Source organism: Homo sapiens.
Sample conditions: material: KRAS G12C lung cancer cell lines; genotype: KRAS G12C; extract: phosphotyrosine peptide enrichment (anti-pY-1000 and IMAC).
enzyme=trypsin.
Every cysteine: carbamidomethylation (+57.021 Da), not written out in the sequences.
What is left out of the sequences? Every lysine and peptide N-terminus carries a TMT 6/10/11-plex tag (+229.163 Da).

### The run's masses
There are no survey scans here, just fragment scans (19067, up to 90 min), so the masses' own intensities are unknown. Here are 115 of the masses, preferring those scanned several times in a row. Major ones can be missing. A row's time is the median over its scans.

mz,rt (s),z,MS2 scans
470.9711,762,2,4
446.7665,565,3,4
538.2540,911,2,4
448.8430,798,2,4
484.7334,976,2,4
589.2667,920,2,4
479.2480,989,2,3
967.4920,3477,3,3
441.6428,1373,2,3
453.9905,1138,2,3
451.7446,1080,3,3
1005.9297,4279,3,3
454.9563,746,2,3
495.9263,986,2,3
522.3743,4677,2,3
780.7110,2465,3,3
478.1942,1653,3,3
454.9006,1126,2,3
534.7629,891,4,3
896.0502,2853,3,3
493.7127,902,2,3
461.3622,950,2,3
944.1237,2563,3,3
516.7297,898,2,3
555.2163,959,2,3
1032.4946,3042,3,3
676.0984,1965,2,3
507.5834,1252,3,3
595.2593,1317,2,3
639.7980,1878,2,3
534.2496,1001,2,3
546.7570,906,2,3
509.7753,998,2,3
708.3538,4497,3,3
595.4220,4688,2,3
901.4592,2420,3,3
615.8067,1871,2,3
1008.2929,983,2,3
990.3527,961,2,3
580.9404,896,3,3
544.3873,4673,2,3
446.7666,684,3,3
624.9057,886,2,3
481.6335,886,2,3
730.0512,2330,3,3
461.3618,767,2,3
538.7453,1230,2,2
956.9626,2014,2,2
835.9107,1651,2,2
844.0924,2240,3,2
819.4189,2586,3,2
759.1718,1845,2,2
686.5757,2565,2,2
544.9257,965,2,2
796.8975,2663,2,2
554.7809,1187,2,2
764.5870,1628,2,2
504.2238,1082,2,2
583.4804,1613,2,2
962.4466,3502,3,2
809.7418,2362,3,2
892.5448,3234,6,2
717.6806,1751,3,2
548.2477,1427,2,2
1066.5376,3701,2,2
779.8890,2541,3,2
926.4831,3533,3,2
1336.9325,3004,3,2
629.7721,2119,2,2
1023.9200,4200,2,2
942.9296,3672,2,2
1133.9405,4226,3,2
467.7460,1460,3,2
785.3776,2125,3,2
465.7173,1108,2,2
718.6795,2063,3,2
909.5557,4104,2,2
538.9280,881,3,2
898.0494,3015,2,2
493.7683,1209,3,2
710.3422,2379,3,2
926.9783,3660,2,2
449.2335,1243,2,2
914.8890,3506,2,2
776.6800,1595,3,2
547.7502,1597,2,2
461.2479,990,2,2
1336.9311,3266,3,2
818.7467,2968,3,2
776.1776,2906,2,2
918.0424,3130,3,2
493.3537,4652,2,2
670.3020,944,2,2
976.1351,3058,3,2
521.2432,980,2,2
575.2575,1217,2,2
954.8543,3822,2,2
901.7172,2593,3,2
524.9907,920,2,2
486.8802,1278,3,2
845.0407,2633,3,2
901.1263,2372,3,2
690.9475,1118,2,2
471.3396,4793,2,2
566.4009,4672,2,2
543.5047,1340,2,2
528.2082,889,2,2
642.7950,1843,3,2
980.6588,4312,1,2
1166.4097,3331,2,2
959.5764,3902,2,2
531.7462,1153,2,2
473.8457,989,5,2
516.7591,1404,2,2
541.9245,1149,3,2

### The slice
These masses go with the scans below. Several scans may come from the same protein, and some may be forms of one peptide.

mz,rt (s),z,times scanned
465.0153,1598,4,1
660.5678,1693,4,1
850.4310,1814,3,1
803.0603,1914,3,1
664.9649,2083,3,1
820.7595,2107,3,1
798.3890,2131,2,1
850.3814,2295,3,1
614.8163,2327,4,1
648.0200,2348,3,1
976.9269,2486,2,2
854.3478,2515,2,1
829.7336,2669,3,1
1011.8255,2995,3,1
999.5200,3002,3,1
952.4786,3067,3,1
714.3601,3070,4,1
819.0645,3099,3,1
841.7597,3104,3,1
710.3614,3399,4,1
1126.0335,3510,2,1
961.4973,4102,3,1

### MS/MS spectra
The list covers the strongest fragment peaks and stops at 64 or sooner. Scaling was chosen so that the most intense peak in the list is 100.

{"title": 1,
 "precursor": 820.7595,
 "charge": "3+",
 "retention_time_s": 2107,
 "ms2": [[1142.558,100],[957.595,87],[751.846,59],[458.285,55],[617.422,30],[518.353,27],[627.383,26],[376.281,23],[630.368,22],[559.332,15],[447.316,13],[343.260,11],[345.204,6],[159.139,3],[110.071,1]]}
Peak annotations: 343.26 b1, 376.28 y1, 447.32 y2, 458.29 b2, 518.35 y3, 559.33 b3, 617.42 y4, 630.37 b4, 957.60 y8
Candidate peptides:
- LDTAS[Phospho]SN[Deamidated]GYQRPGSVVAAK [45%]
- LDTASSNGY[Phospho]QRPGSVVAAK as its M+1 isotope [30%]
- LDTASS[Phospho]NGYQRPGSVVAAK as its M+1 isotope [5%]
- LDTAS[Phospho]SNGYQRPGSVVAAK as its M+1 isotope [5%]
Source protein: Rho GTPase-activating protein 42 (ARHGAP42, A6NI28)

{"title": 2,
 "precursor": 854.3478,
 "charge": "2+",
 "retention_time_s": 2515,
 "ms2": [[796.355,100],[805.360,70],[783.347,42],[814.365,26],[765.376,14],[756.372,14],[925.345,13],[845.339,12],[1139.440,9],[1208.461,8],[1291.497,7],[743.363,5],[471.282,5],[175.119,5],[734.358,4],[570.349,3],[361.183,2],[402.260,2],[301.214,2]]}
Peak annotations: 175.12 y1, 361.18 y3, 570.35 b4-H3PO4, 783.35 b5, 805.36 precursor-H3PO4 2+, 845.34 precursor-H2O 2+, 925.35 y7, 1139.44 y9, 1208.46 y10-H3PO4
Candidate peptides:
- ATS[Phospho]VDY[Phospho]SSFADR [95%]
Source protein: Isoform 2 of C2 domain-containing protein 5 (C2CD5, Q86YS7-2)

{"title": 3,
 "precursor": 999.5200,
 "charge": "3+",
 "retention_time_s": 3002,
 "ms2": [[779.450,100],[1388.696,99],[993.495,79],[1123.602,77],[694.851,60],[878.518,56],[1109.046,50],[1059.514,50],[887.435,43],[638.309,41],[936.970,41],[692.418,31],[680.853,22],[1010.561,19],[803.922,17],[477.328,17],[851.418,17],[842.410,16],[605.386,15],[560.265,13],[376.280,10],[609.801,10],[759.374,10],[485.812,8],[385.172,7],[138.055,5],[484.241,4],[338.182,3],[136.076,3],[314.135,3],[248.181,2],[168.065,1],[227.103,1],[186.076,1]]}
Peak annotations: 136.08 Imm-Y, 314.14 int PSE, 376.28 y1, 385.17 int PSEA, 477.33 y2, 484.24 int PSEAV, 560.27 b7 2+, 605.39 y3, 609.80 b8 2+, 638.31 b9 2+, 692.42 y4, 694.85 b10 2+, 779.45 y5, 803.92 y13 2+, 842.41 b13-H2O 2+, 851.42 b13 2+, 878.52 y6, 993.50 b16 2+, 1123.60 y8, 1388.70 b10
Candidate peptides:
- RNYGGVY[Phospho]VGLPSEAVNMVSSQTK as its M+2 isotope [70%]
- RNY[Phospho]GGVYVGLPSEAVNMVSSQTK as its M+2 isotope [25%]
The doubt is over which residue is modified.
Source protein: Overexpressed in colon carcinoma 1 protein (OCC1, Q8TAD7)

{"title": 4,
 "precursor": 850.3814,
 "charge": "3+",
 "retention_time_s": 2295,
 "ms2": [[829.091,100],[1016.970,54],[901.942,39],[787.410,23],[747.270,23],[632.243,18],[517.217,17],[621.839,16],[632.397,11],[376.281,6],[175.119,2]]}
Peak annotations: 175.12 y1, 517.22 y3, 621.84 b9 2+, 632.24 y4, 747.27 y5, 787.41 b12 2+, 901.94 b14 2+, 1016.97 b16 2+
Candidate peptides:
- GIRPFPSEETTENDDDVY[Phospho]R [90%]
Source protein: Guanine nucleotide exchange factor VAV2 (VAV2, P52735)

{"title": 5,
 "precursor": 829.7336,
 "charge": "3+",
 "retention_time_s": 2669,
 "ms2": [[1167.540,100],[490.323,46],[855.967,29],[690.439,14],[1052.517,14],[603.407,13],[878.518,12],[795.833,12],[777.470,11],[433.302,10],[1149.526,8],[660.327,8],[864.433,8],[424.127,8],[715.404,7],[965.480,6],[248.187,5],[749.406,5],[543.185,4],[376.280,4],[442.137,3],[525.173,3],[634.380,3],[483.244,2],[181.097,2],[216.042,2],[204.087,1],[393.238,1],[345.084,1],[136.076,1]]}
Peak annotations: 136.08 Imm-Y, 216.04 Imm-Y(ph), 345.08 int TY[Phospho], 376.28 y1, 393.24 b1, 424.13 int PTY[Phospho]-H2O, 433.30 y2, 442.14 int PTY[Phospho], 490.32 y3, 543.19 int PTY[Phospho]T, 603.41 y4, 634.38 b3, 660.33 y10 2+, 690.44 y5, 749.41 b4, 777.47 y6, 864.43 b5, 878.52 y7, 965.48 b6, 1052.52 b7, 1149.53 b8-H2O, 1167.54 b8
Candidate peptides:
- YLQDDTSDPTY[Phospho]TSSLGGK as its M+1 isotope [70%]
- YLQDDTSDPT[Phospho]YTSSLGGK as its M+1 isotope [30%]
The doubt is over which residue is modified.
Source protein: Ephrin type-B receptor 1 (EPHB1, P54762)

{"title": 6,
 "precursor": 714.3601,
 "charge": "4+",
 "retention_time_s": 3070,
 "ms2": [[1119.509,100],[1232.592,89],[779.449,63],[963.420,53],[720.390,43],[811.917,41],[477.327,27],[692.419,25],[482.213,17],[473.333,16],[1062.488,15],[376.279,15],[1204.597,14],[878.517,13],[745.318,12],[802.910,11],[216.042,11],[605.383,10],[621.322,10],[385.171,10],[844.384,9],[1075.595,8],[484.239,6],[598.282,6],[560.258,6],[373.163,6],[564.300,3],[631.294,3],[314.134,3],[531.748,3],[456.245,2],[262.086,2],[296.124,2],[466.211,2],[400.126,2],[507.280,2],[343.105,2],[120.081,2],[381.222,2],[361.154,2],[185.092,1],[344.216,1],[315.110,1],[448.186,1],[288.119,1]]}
Peak annotations: 185.09 int PS, 216.04 Imm-Y(ph), 262.09 int NM[Oxidation], 288.12 int SEA, 296.12 int PSE-H2O, 314.13 int PSE, 315.11 int VY[Phospho]-CO, 343.11 int VY[Phospho], 344.22 b1, 361.15 int VNM[Oxidation], 376.28 y1, 381.22 y5-H2O 2+, 385.17 int PSEA, 400.13 int GVY[Phospho], 448.19 int NM[Oxidation]VS, 477.33 y2, 484.24 int PSEAV, 507.28 b2, 564.30 b3, 598.28 int PSEAVN, 605.38 y3, 621.32 b4, 692.42 y4, 720.39 b5, 779.45 y5, 802.91 y13-H2O 2+, 811.92 y13 2+, 878.52 y6, 963.42 b6, 1062.49 b7, 1075.60 y8-CH4SO, 1119.51 b8, 1204.60 a9, 1232.59 b9
Candidate peptides:
- NYGGVY[Phospho]VGLPSEAVNM[Oxidation]VSSQTK [99%]
Source protein: Overexpressed in colon carcinoma 1 protein (OCC1, Q8TAD7)

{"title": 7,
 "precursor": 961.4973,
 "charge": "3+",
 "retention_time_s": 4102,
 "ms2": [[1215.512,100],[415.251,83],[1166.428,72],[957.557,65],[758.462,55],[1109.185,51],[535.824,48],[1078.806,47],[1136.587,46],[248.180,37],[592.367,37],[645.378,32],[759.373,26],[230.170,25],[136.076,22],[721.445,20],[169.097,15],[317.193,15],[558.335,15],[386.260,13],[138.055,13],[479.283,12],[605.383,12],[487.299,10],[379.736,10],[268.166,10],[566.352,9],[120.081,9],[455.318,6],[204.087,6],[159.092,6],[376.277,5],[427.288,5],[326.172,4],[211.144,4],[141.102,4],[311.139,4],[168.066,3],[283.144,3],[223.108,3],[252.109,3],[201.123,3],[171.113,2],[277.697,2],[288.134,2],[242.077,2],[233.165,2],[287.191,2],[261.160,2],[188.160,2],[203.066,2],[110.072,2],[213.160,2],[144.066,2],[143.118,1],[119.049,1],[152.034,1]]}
Peak annotations: 136.08 Imm-Y, 230.17 intact tag, 317.19 y3, 558.34 y6, 645.38 b5, 758.46 b6, 957.56 b8, 1215.51 y11
Candidate peptides:
- AVSSAIAQLLGEVAQGNENY[Phospho]AGIAAR [90%]
Source protein: Talin-1 (TLN1, Q9Y490)

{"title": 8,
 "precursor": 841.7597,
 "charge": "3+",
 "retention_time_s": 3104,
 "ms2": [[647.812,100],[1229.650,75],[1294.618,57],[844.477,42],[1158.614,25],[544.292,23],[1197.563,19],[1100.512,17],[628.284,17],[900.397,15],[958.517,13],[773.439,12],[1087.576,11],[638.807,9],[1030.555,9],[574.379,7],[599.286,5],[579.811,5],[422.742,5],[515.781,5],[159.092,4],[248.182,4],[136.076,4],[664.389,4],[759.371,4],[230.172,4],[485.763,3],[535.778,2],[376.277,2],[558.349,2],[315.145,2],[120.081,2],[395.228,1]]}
Peak annotations: 136.08 Imm-Y, 159.09 Imm-W, 230.17 intact tag, 315.15 int AWG, 395.23 int PPSL, 558.35 b3, 599.29 y10 2+, 628.28 y4, 638.81 y11-H2O 2+, 647.81 y11 2+, 773.44 b5, 844.48 b6, 900.40 y7, 1030.56 b7, 1087.58 b8, 1100.51 y9, 1158.61 b9, 1197.56 y10, 1229.65 b10, 1294.62 y11
Candidate peptides:
- LNTTNAWGAAPPSLGSQPLY[Phospho]R [99%]
Source protein: Probable E3 ubiquitin-protein ligase DTX2 (DTX2, Q86UW9)

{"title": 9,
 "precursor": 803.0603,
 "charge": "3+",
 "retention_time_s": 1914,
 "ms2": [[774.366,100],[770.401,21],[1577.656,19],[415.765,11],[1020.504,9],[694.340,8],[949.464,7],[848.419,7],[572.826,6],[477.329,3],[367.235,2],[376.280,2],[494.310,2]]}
Peak annotations: 376.28 y1, 415.77 b4 2+, 477.33 y2, 572.83 b8 2+, 694.34 b9 2+, 770.40 precursor-H3PO4 3+, 848.42 y4, 949.46 y5, 1020.50 y6, 1577.66 y11
Candidate peptides:
- GKADGGAEY[Phospho]ATY[Phospho]QTK [98%]
Source protein: Isoform B of Membrane cofactor protein (CD46, P15529-2) (or a close relative)

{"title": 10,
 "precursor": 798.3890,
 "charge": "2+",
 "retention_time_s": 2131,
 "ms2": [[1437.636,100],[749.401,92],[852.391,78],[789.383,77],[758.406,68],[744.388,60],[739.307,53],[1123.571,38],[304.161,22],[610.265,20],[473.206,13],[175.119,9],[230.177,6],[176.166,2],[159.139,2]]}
Peak annotations: 175.12 y1, 304.16 y2, 473.21 b1, 610.27 b2, 739.31 b3, 744.39 y6, 749.40 precursor-H3PO4 2+, 789.38 precursor-H2O 2+, 852.39 b4, 1123.57 y9
Candidate peptides:
- Y[Phospho]HELPTLEER [99%]
Source protein: Nectin-2 (NECTIN2, Q92692)

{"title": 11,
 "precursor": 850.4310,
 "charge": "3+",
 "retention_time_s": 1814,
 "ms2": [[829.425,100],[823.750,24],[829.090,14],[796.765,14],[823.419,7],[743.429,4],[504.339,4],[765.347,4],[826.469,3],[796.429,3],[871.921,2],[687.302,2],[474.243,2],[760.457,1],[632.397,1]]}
Peak annotations: 474.24 b2, 504.34 y2, 632.40 y3, 687.30 b9 2+, 743.43 y4-NH3, 760.46 y4, 765.35 b11 2+, 829.09 precursor-CH4SO 3+
Candidate peptides:
- EDSARVY[Phospho]ENVGLM[Oxidation]QQQK [85%]
Source protein: Tyrosine-protein phosphatase non-receptor type 11 (PTPN11, Q06124)

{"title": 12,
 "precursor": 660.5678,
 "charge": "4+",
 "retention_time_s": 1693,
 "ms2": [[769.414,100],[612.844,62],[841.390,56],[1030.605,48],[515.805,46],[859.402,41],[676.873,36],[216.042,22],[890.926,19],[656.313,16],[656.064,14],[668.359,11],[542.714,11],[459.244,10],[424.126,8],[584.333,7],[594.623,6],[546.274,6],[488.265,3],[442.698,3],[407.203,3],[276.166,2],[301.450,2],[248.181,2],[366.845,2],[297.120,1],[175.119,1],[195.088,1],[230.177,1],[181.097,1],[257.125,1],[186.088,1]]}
Peak annotations: 175.12 y1, 186.09 int GQ, 195.09 int GH, 216.04 Imm-Y(ph), 257.13 int QQ, 459.24 b2, 515.81 y6 2+, 546.27 b3, 584.33 y7 2+, 612.84 y8 2+, 656.06 precursor-H2O 4+, 656.31 precursor-NH3 4+, 668.36 y9-NH3 2+, 676.87 y9 2+, 769.41 y11 2+, 841.39 b6-H2O, 859.40 b6, 890.93 y12 2+, 1030.61 y6
Candidate peptides:
- NDSDPTY[Phospho]GQQGHPNTWKR [98%]
Source protein: Lipoma-preferred partner (LPP, Q93052)

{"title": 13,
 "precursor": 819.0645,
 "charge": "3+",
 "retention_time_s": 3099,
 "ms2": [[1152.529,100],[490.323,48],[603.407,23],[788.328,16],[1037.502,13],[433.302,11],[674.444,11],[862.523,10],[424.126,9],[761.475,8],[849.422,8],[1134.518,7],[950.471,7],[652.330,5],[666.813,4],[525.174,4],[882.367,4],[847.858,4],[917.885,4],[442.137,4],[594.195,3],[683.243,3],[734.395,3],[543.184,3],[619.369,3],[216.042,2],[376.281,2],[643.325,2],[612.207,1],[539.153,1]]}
Peak annotations: 216.04 Imm-Y(ph), 376.28 y1, 424.13 int PTY[Phospho]-H2O, 433.30 y2, 442.14 int PTY[Phospho], 490.32 b2, 543.18 int PTY[Phospho]T, 603.41 y4, 619.37 b3, 643.33 y10-H2O 2+, 652.33 y10 2+, 674.44 y5, 734.40 b4, 761.48 y6, 849.42 b5, 862.52 y7, 950.47 b6, 1037.50 b7, 1134.52 b8-H2O, 1152.53 b8
Candidate peptides:
- FLEDDTSDPTY[Phospho]TSALGGK [65%]
- FLEDDTSDPT[Phospho]YTSALGGK [30%]
The doubt is over which residue is modified.
Source protein: Ephrin type-B receptor 2 (EPHB2, P29323)

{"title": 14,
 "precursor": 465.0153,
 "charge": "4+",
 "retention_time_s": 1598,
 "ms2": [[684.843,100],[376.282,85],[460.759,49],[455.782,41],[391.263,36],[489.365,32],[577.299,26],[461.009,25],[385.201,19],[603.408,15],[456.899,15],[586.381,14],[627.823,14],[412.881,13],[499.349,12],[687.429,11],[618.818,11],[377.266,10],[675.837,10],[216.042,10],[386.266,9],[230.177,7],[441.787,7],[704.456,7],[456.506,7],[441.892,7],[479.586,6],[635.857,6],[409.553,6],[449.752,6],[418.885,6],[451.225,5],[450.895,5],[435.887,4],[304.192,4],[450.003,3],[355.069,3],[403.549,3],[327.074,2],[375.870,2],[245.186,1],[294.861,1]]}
Peak annotations: 216.04 Imm-Y(ph), 245.19 y2 2+, 304.19 b4 3+, 376.28 y1, 385.20 b5 3+, 391.26 b3 2+, 418.89 b6 3+, 455.78 b4 2+, 456.90 b7 3+, 460.76 precursor-NH3 4+, 461.01 precursor-NH3 4+ M+1, 489.37 y2, 577.30 b5 2+, 586.38 y3-NH3, 603.41 y3, 618.82 b6-H2O 2+, 627.82 b6 2+, 675.84 b7-H2O 2+, 684.84 b7 2+, 687.43 y4-NH3, 704.46 y4
Candidate peptides:
- KGHEY[Phospho]TNIK [90%]
Source protein: Tyrosine-protein phosphatase non-receptor type 11 (PTPN11, Q06124)

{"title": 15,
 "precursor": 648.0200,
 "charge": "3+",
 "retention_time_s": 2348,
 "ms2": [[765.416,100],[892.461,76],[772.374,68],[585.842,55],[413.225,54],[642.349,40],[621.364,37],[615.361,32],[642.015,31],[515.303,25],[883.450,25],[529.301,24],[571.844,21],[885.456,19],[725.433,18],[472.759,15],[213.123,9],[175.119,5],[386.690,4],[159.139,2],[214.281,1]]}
Peak annotations: 175.12 y1, 386.69 y6 2+, 413.23 y3, 472.76 b3 2+, 529.30 b4 2+, 585.84 b5 2+, 615.36 precursor-H3PO4 3+, 642.02 precursor-H2O 3+, 642.35 precursor-NH3 3+, 765.42 b8 2+, 772.37 y6, 885.46 y7
Candidate peptides:
- Y[Phospho]KNILPFDHTR [98%]
Source protein: Tyrosine-protein phosphatase non-receptor type 11 (PTPN11, Q06124)

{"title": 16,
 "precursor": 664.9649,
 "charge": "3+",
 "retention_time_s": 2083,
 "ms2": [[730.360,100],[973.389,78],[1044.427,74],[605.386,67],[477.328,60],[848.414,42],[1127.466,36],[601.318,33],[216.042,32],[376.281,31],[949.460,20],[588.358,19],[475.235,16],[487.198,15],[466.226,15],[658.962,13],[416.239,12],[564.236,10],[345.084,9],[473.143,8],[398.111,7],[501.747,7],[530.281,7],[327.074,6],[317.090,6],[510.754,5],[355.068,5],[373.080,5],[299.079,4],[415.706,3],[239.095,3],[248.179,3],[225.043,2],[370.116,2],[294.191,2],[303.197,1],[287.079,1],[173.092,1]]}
Relative to scan 9, this peptide measures about 414.29 Da lighter. Shared peaks include scan 9's y1, y2, y4 and y5.
Peak annotations: 173.09 int AT, 216.04 Imm-Y(ph), 294.19 y3-H2O 2+, 303.20 y3 2+, 317.09 int TY[Phospho]-CO, 327.07 int TY[Phospho]-H2O, 345.08 int TY[Phospho], 355.07 int EY[Phospho]-H2O, 373.08 int EY[Phospho], 376.28 y1, 415.71 y4-H2O 2+, 416.24 b2, 466.23 y5-H2O 2+, 473.14 int TY[Phospho]Q, 475.24 y5 2+, 477.33 y2, 501.75 y6-H2O 2+, 510.75 y6 2+, 530.28 b4, 588.36 y3-NH3, 601.32 b5, 605.39 y3, 658.96 precursor-H2O 3+, 730.36 b6, 848.41 y4, 949.46 y5, 973.39 b7, 1044.43 b8, 1127.47 b9-H2O
Candidate peptides:
- ADGGAEY[Phospho]ATY[Phospho]QTK [98%]
Source protein: Isoform B of Membrane cofactor protein (CD46, P15529-2) (or a close relative)

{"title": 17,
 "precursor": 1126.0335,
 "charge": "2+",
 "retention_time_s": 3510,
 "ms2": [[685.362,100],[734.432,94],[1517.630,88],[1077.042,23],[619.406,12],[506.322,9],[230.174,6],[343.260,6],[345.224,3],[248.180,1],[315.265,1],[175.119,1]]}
Peak annotations: 175.12 y1, 315.27 a1, 343.26 b1, 345.22 y3, 506.32 b2, 619.41 b3, 685.36 y6, 734.43 b4, 1077.04 precursor-H3PO4 2+, 1517.63 y12
Candidate peptides:
- IYIDPFTY[Phospho]EDPNEAVR [85%]
Source protein: Ephrin type-B receptor 1 (EPHB1, P54762) (or a close relative)

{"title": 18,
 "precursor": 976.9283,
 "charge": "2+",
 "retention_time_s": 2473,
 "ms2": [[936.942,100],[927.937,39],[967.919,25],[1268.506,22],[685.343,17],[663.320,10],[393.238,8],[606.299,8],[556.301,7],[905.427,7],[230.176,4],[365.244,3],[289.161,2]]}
Peak annotations: 289.16 y3, 365.24 a1, 393.24 b1, 556.30 b2, 606.30 y6, 663.32 y7, 685.34 b3, 905.43 b5, 927.94 precursor-H3PO4 2+, 967.92 precursor-H2O 2+, 1268.51 y12
Candidate peptides:
- YYEGYY[Phospho]AAGPGYGGR [95%]
Source protein: Lipoma-preferred partner (LPP, Q93052)

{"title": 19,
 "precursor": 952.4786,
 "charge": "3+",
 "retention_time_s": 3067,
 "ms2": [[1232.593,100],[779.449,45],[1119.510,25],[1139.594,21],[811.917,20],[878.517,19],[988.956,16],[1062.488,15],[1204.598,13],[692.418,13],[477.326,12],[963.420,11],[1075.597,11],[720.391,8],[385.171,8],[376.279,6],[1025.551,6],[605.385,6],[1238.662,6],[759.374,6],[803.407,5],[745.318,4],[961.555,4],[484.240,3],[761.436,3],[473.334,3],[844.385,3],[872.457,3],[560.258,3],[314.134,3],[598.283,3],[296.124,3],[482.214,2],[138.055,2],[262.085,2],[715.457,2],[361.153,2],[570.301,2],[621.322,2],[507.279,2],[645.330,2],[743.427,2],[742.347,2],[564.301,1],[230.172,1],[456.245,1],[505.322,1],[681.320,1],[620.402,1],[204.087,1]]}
Peak annotations: 230.17 intact tag, 262.09 int NM[Oxidation], 296.12 int PSE-H2O, 314.13 int PSE, 361.15 int VNM[Oxidation], 376.28 y1, 385.17 int PSEA, 477.33 y2, 484.24 int PSEAV, 507.28 b2, 564.30 b3, 570.30 y8 2+, 598.28 int PSEAVN, 605.39 y3, 621.32 b4, 692.42 y4, 720.39 b5, 761.44 y5-H2O, 779.45 y5, 803.41 y13-NH3 2+, 811.92 y13 2+, 878.52 y6, 961.56 y7-CH4SO, 963.42 b6, 1025.55 y7, 1062.49 b7, 1075.60 y8-CH4SO, 1119.51 b8, 1139.59 y8, 1204.60 a9, 1232.59 b9, 1238.66 y9
Candidate peptides:
- NYGGVY[Phospho]VGLPSEAVNM[Oxidation]VSSQTK as its M+1 isotope [99%]
Source protein: Overexpressed in colon carcinoma 1 protein (OCC1, Q8TAD7)

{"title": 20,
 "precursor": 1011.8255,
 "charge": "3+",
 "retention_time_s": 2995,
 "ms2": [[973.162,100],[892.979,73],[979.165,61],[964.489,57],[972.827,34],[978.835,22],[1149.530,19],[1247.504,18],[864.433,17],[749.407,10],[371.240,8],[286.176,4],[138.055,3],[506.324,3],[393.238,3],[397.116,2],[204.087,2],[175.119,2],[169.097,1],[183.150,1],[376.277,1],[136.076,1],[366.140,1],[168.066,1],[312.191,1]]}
Peak annotations: 136.08 Imm-Y, 175.12 y1, 371.24 y3, 393.24 b1, 506.32 b2, 749.41 b4, 864.43 b5, 892.98 y14 2+, 1149.53 b8-H3PO4, 1247.50 b8
Candidate peptides:
- YLQDDT[Phospho]SDPTY[Phospho]TSSLGGKIPVR as its M+2 isotope [40%]
- YLQDDTS[Phospho]DPTY[Phospho]TSSLGGKIPVR as its M+2 isotope [30%]
The doubt is over which residue is modified.
Source protein: Ephrin type-B receptor 1 (EPHB1, P54762), if the peptide is right

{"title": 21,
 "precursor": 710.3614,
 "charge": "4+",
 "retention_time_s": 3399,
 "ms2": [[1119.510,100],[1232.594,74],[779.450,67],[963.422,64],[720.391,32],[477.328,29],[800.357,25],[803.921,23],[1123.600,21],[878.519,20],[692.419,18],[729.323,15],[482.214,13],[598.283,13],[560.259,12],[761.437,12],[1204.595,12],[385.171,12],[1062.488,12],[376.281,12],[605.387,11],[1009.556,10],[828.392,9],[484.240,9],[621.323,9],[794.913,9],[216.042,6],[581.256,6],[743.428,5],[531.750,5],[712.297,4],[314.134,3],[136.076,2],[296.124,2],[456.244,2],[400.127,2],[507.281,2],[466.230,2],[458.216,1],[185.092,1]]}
Against scan 6, this peptide measures about 15.99 Da lighter. Shared peaks include scan 6's b8, b9, y1, y2, y3, y4, y5 and y6. Moved by the same mass, divided by the ion's charge: that scan's y13 2+ to 803.92.
Peak annotations: 136.08 Imm-Y, 185.09 int PS, 216.04 Imm-Y(ph), 296.12 int PSE-H2O, 314.13 int PSE, 376.28 y1, 385.17 int PSEA, 400.13 int GVY[Phospho], 477.33 y2, 484.24 int PSEAV, 507.28 b2, 598.28 int PSEAVN, 605.39 y3, 621.32 b4, 692.42 y4, 720.39 b5, 761.44 y5-H2O, 779.45 y5, 794.91 y13-H2O 2+, 803.92 y13 2+, 878.52 y6, 963.42 b6, 1009.56 y7, 1062.49 b7, 1119.51 b8, 1123.60 y8, 1204.60 a9, 1232.59 b9
Candidate peptides:
- NYGGVY[Phospho]VGLPSEAVNMVSSQTK [98%]
Source protein: Overexpressed in colon carcinoma 1 protein (OCC1, Q8TAD7)

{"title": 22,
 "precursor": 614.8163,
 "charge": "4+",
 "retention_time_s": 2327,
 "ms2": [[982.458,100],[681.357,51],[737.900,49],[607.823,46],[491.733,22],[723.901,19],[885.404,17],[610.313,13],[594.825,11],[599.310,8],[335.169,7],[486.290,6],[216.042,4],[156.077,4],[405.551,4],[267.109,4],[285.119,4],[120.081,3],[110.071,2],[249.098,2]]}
Peak annotations: 110.07 Imm-H, 120.08 Imm-F, 156.08 y1, 216.04 Imm-Y(ph), 267.11 y2-H2O, 285.12 y2, 335.17 y5 2+, 486.29 b2, 491.73 y8 2+, 599.31 b5-NH3 2+, 607.82 b5 2+, 610.31 precursor-H2O 4+, 681.36 b6 2+, 737.90 b7 2+, 885.40 y7, 982.46 y8
Candidate peptides:
- QQQY[Phospho]KFLPSELRDEH [99%]
Source protein: Talin-1 (TLN1, Q9Y490)

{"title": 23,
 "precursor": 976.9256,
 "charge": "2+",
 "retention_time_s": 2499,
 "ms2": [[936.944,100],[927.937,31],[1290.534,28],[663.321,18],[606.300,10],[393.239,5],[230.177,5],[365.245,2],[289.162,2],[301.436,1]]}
Peak annotations: 289.16 y3, 393.24 b1, 606.30 y6, 663.32 y7, 927.94 precursor-H3PO4 2+, 1290.53 b8
Candidate peptides:
- YYEGY[Phospho]YAAGPGYGGR [30%]
- YYEGYY[Phospho]AAGPGYGGR [25%]
- YY[Phospho]EGYYAAGPGYGGR [25%]
The doubt is over which residue is modified.
Source protein: Lipoma-preferred partner (LPP, Q93052)

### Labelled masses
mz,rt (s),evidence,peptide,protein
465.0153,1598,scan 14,KGHEY[Phospho]TNIK,PTPN11
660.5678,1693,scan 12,NDSDPTY[Phospho]GQQGHPNTWKR,LPP
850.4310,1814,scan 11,EDSARVY[Phospho]ENVGLM[Oxidation]QQQK,PTPN11
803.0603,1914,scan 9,GKADGGAEY[Phospho]ATY[Phospho]QTK,CD46 (or a close relative)
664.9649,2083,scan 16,ADGGAEY[Phospho]ATY[Phospho]QTK,CD46 (or a close relative)
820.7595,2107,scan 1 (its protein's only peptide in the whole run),LDTAS[Phospho]SN[Deamidated]GYQRPGSVVAAK (modification uncertain),ARHGAP42 (rests on one peptide)
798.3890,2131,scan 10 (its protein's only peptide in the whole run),Y[Phospho]HELPTLEER,NECTIN2 (rests on one peptide)
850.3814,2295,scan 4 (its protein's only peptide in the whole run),GIRPFPSEETTENDDDVY[Phospho]R,VAV2 (rests on one peptide)
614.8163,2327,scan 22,QQQY[Phospho]KFLPSELRDEH,TLN1
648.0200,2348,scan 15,Y[Phospho]KNILPFDHTR,PTPN11
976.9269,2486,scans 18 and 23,YYEGYY[Phospho]AAGPGYGGR,LPP
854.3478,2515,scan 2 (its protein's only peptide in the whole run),ATS[Phospho]VDY[Phospho]SSFADR,C2CD5 (rests on one peptide)
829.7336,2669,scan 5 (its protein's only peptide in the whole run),YLQDDTSDPTY[Phospho]TSSLGGK as its M+1 isotope (site uncertain),EPHB1 (rests on one peptide)
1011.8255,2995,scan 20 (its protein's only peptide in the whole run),YLQDDT[Phospho]SDPTY[Phospho]TSSLGGKIPVR as its M+2 isotope (only a guess),"EPHB1, if the peptide is right (rests on one peptide)"
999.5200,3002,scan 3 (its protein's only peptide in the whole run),RNYGGVY[Phospho]VGLPSEAVNMVSSQTK as its M+2 isotope (site uncertain),OCC1 (rests on one peptide)
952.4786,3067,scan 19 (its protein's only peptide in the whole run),NYGGVY[Phospho]VGLPSEAVNM[Oxidation]VSSQTK as its M+1 isotope,OCC1 (rests on one peptide)
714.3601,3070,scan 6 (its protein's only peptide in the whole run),NYGGVY[Phospho]VGLPSEAVNM[Oxidation]VSSQTK,OCC1 (rests on one peptide)
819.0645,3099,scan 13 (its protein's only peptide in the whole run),FLEDDTSDPTY[Phospho]TSALGGK (site uncertain),EPHB2 (rests on one peptide)
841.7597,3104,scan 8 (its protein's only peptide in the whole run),LNTTNAWGAAPPSLGSQPLY[Phospho]R,DTX2 (rests on one peptide)
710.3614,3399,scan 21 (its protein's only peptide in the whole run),NYGGVY[Phospho]VGLPSEAVNMVSSQTK,OCC1 (rests on one peptide)
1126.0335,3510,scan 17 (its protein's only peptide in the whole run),IYIDPFTY[Phospho]EDPNEAVR,EPHB1 (or a close relative) (rests on one peptide)
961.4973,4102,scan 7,AVSSAIAQLLGEVAQGNENY[Phospho]AGIAAR,TLN1

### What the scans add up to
- Scans 3, 6, 19 and 21: 2 peptides of Overexpressed in colon carcinoma 1 protein (OCC1, Q8TAD7). These scans cover residues 36-58 of its 63 residues.
- Scans 5 and 17: 2 peptides of Ephrin type-B receptor 1 (EPHB1, P54762). These scans cover residues 593-608 and 768-785 of its 984 residues. 1 of the peptides could also come from a close relative. Scan 20 may belong here too.
- Scans 7 and 22: 2 peptides of Talin-1 (TLN1, Q9Y490). These scans cover residues 1097-1122 and 2527-2541 of its 2541 residues.
- Scans 9 and 16: 2 peptides of Isoform B of Membrane cofactor protein (CD46, P15529-2). These scans cover residues 376-390 of its 399 residues. Each could also come from a close relative.
- Scans 11, 14 and 15: 3 peptides of Tyrosine-protein phosphatase non-receptor type 11 (PTPN11, Q06124). These scans cover residues 279-289, 538-546 and 574-590 of its 593 residues.
- Scans 12, 18 and 23: 2 peptides of Lipoma-preferred partner (LPP, Q93052). These scans cover residues 296-328 of its 612 residues.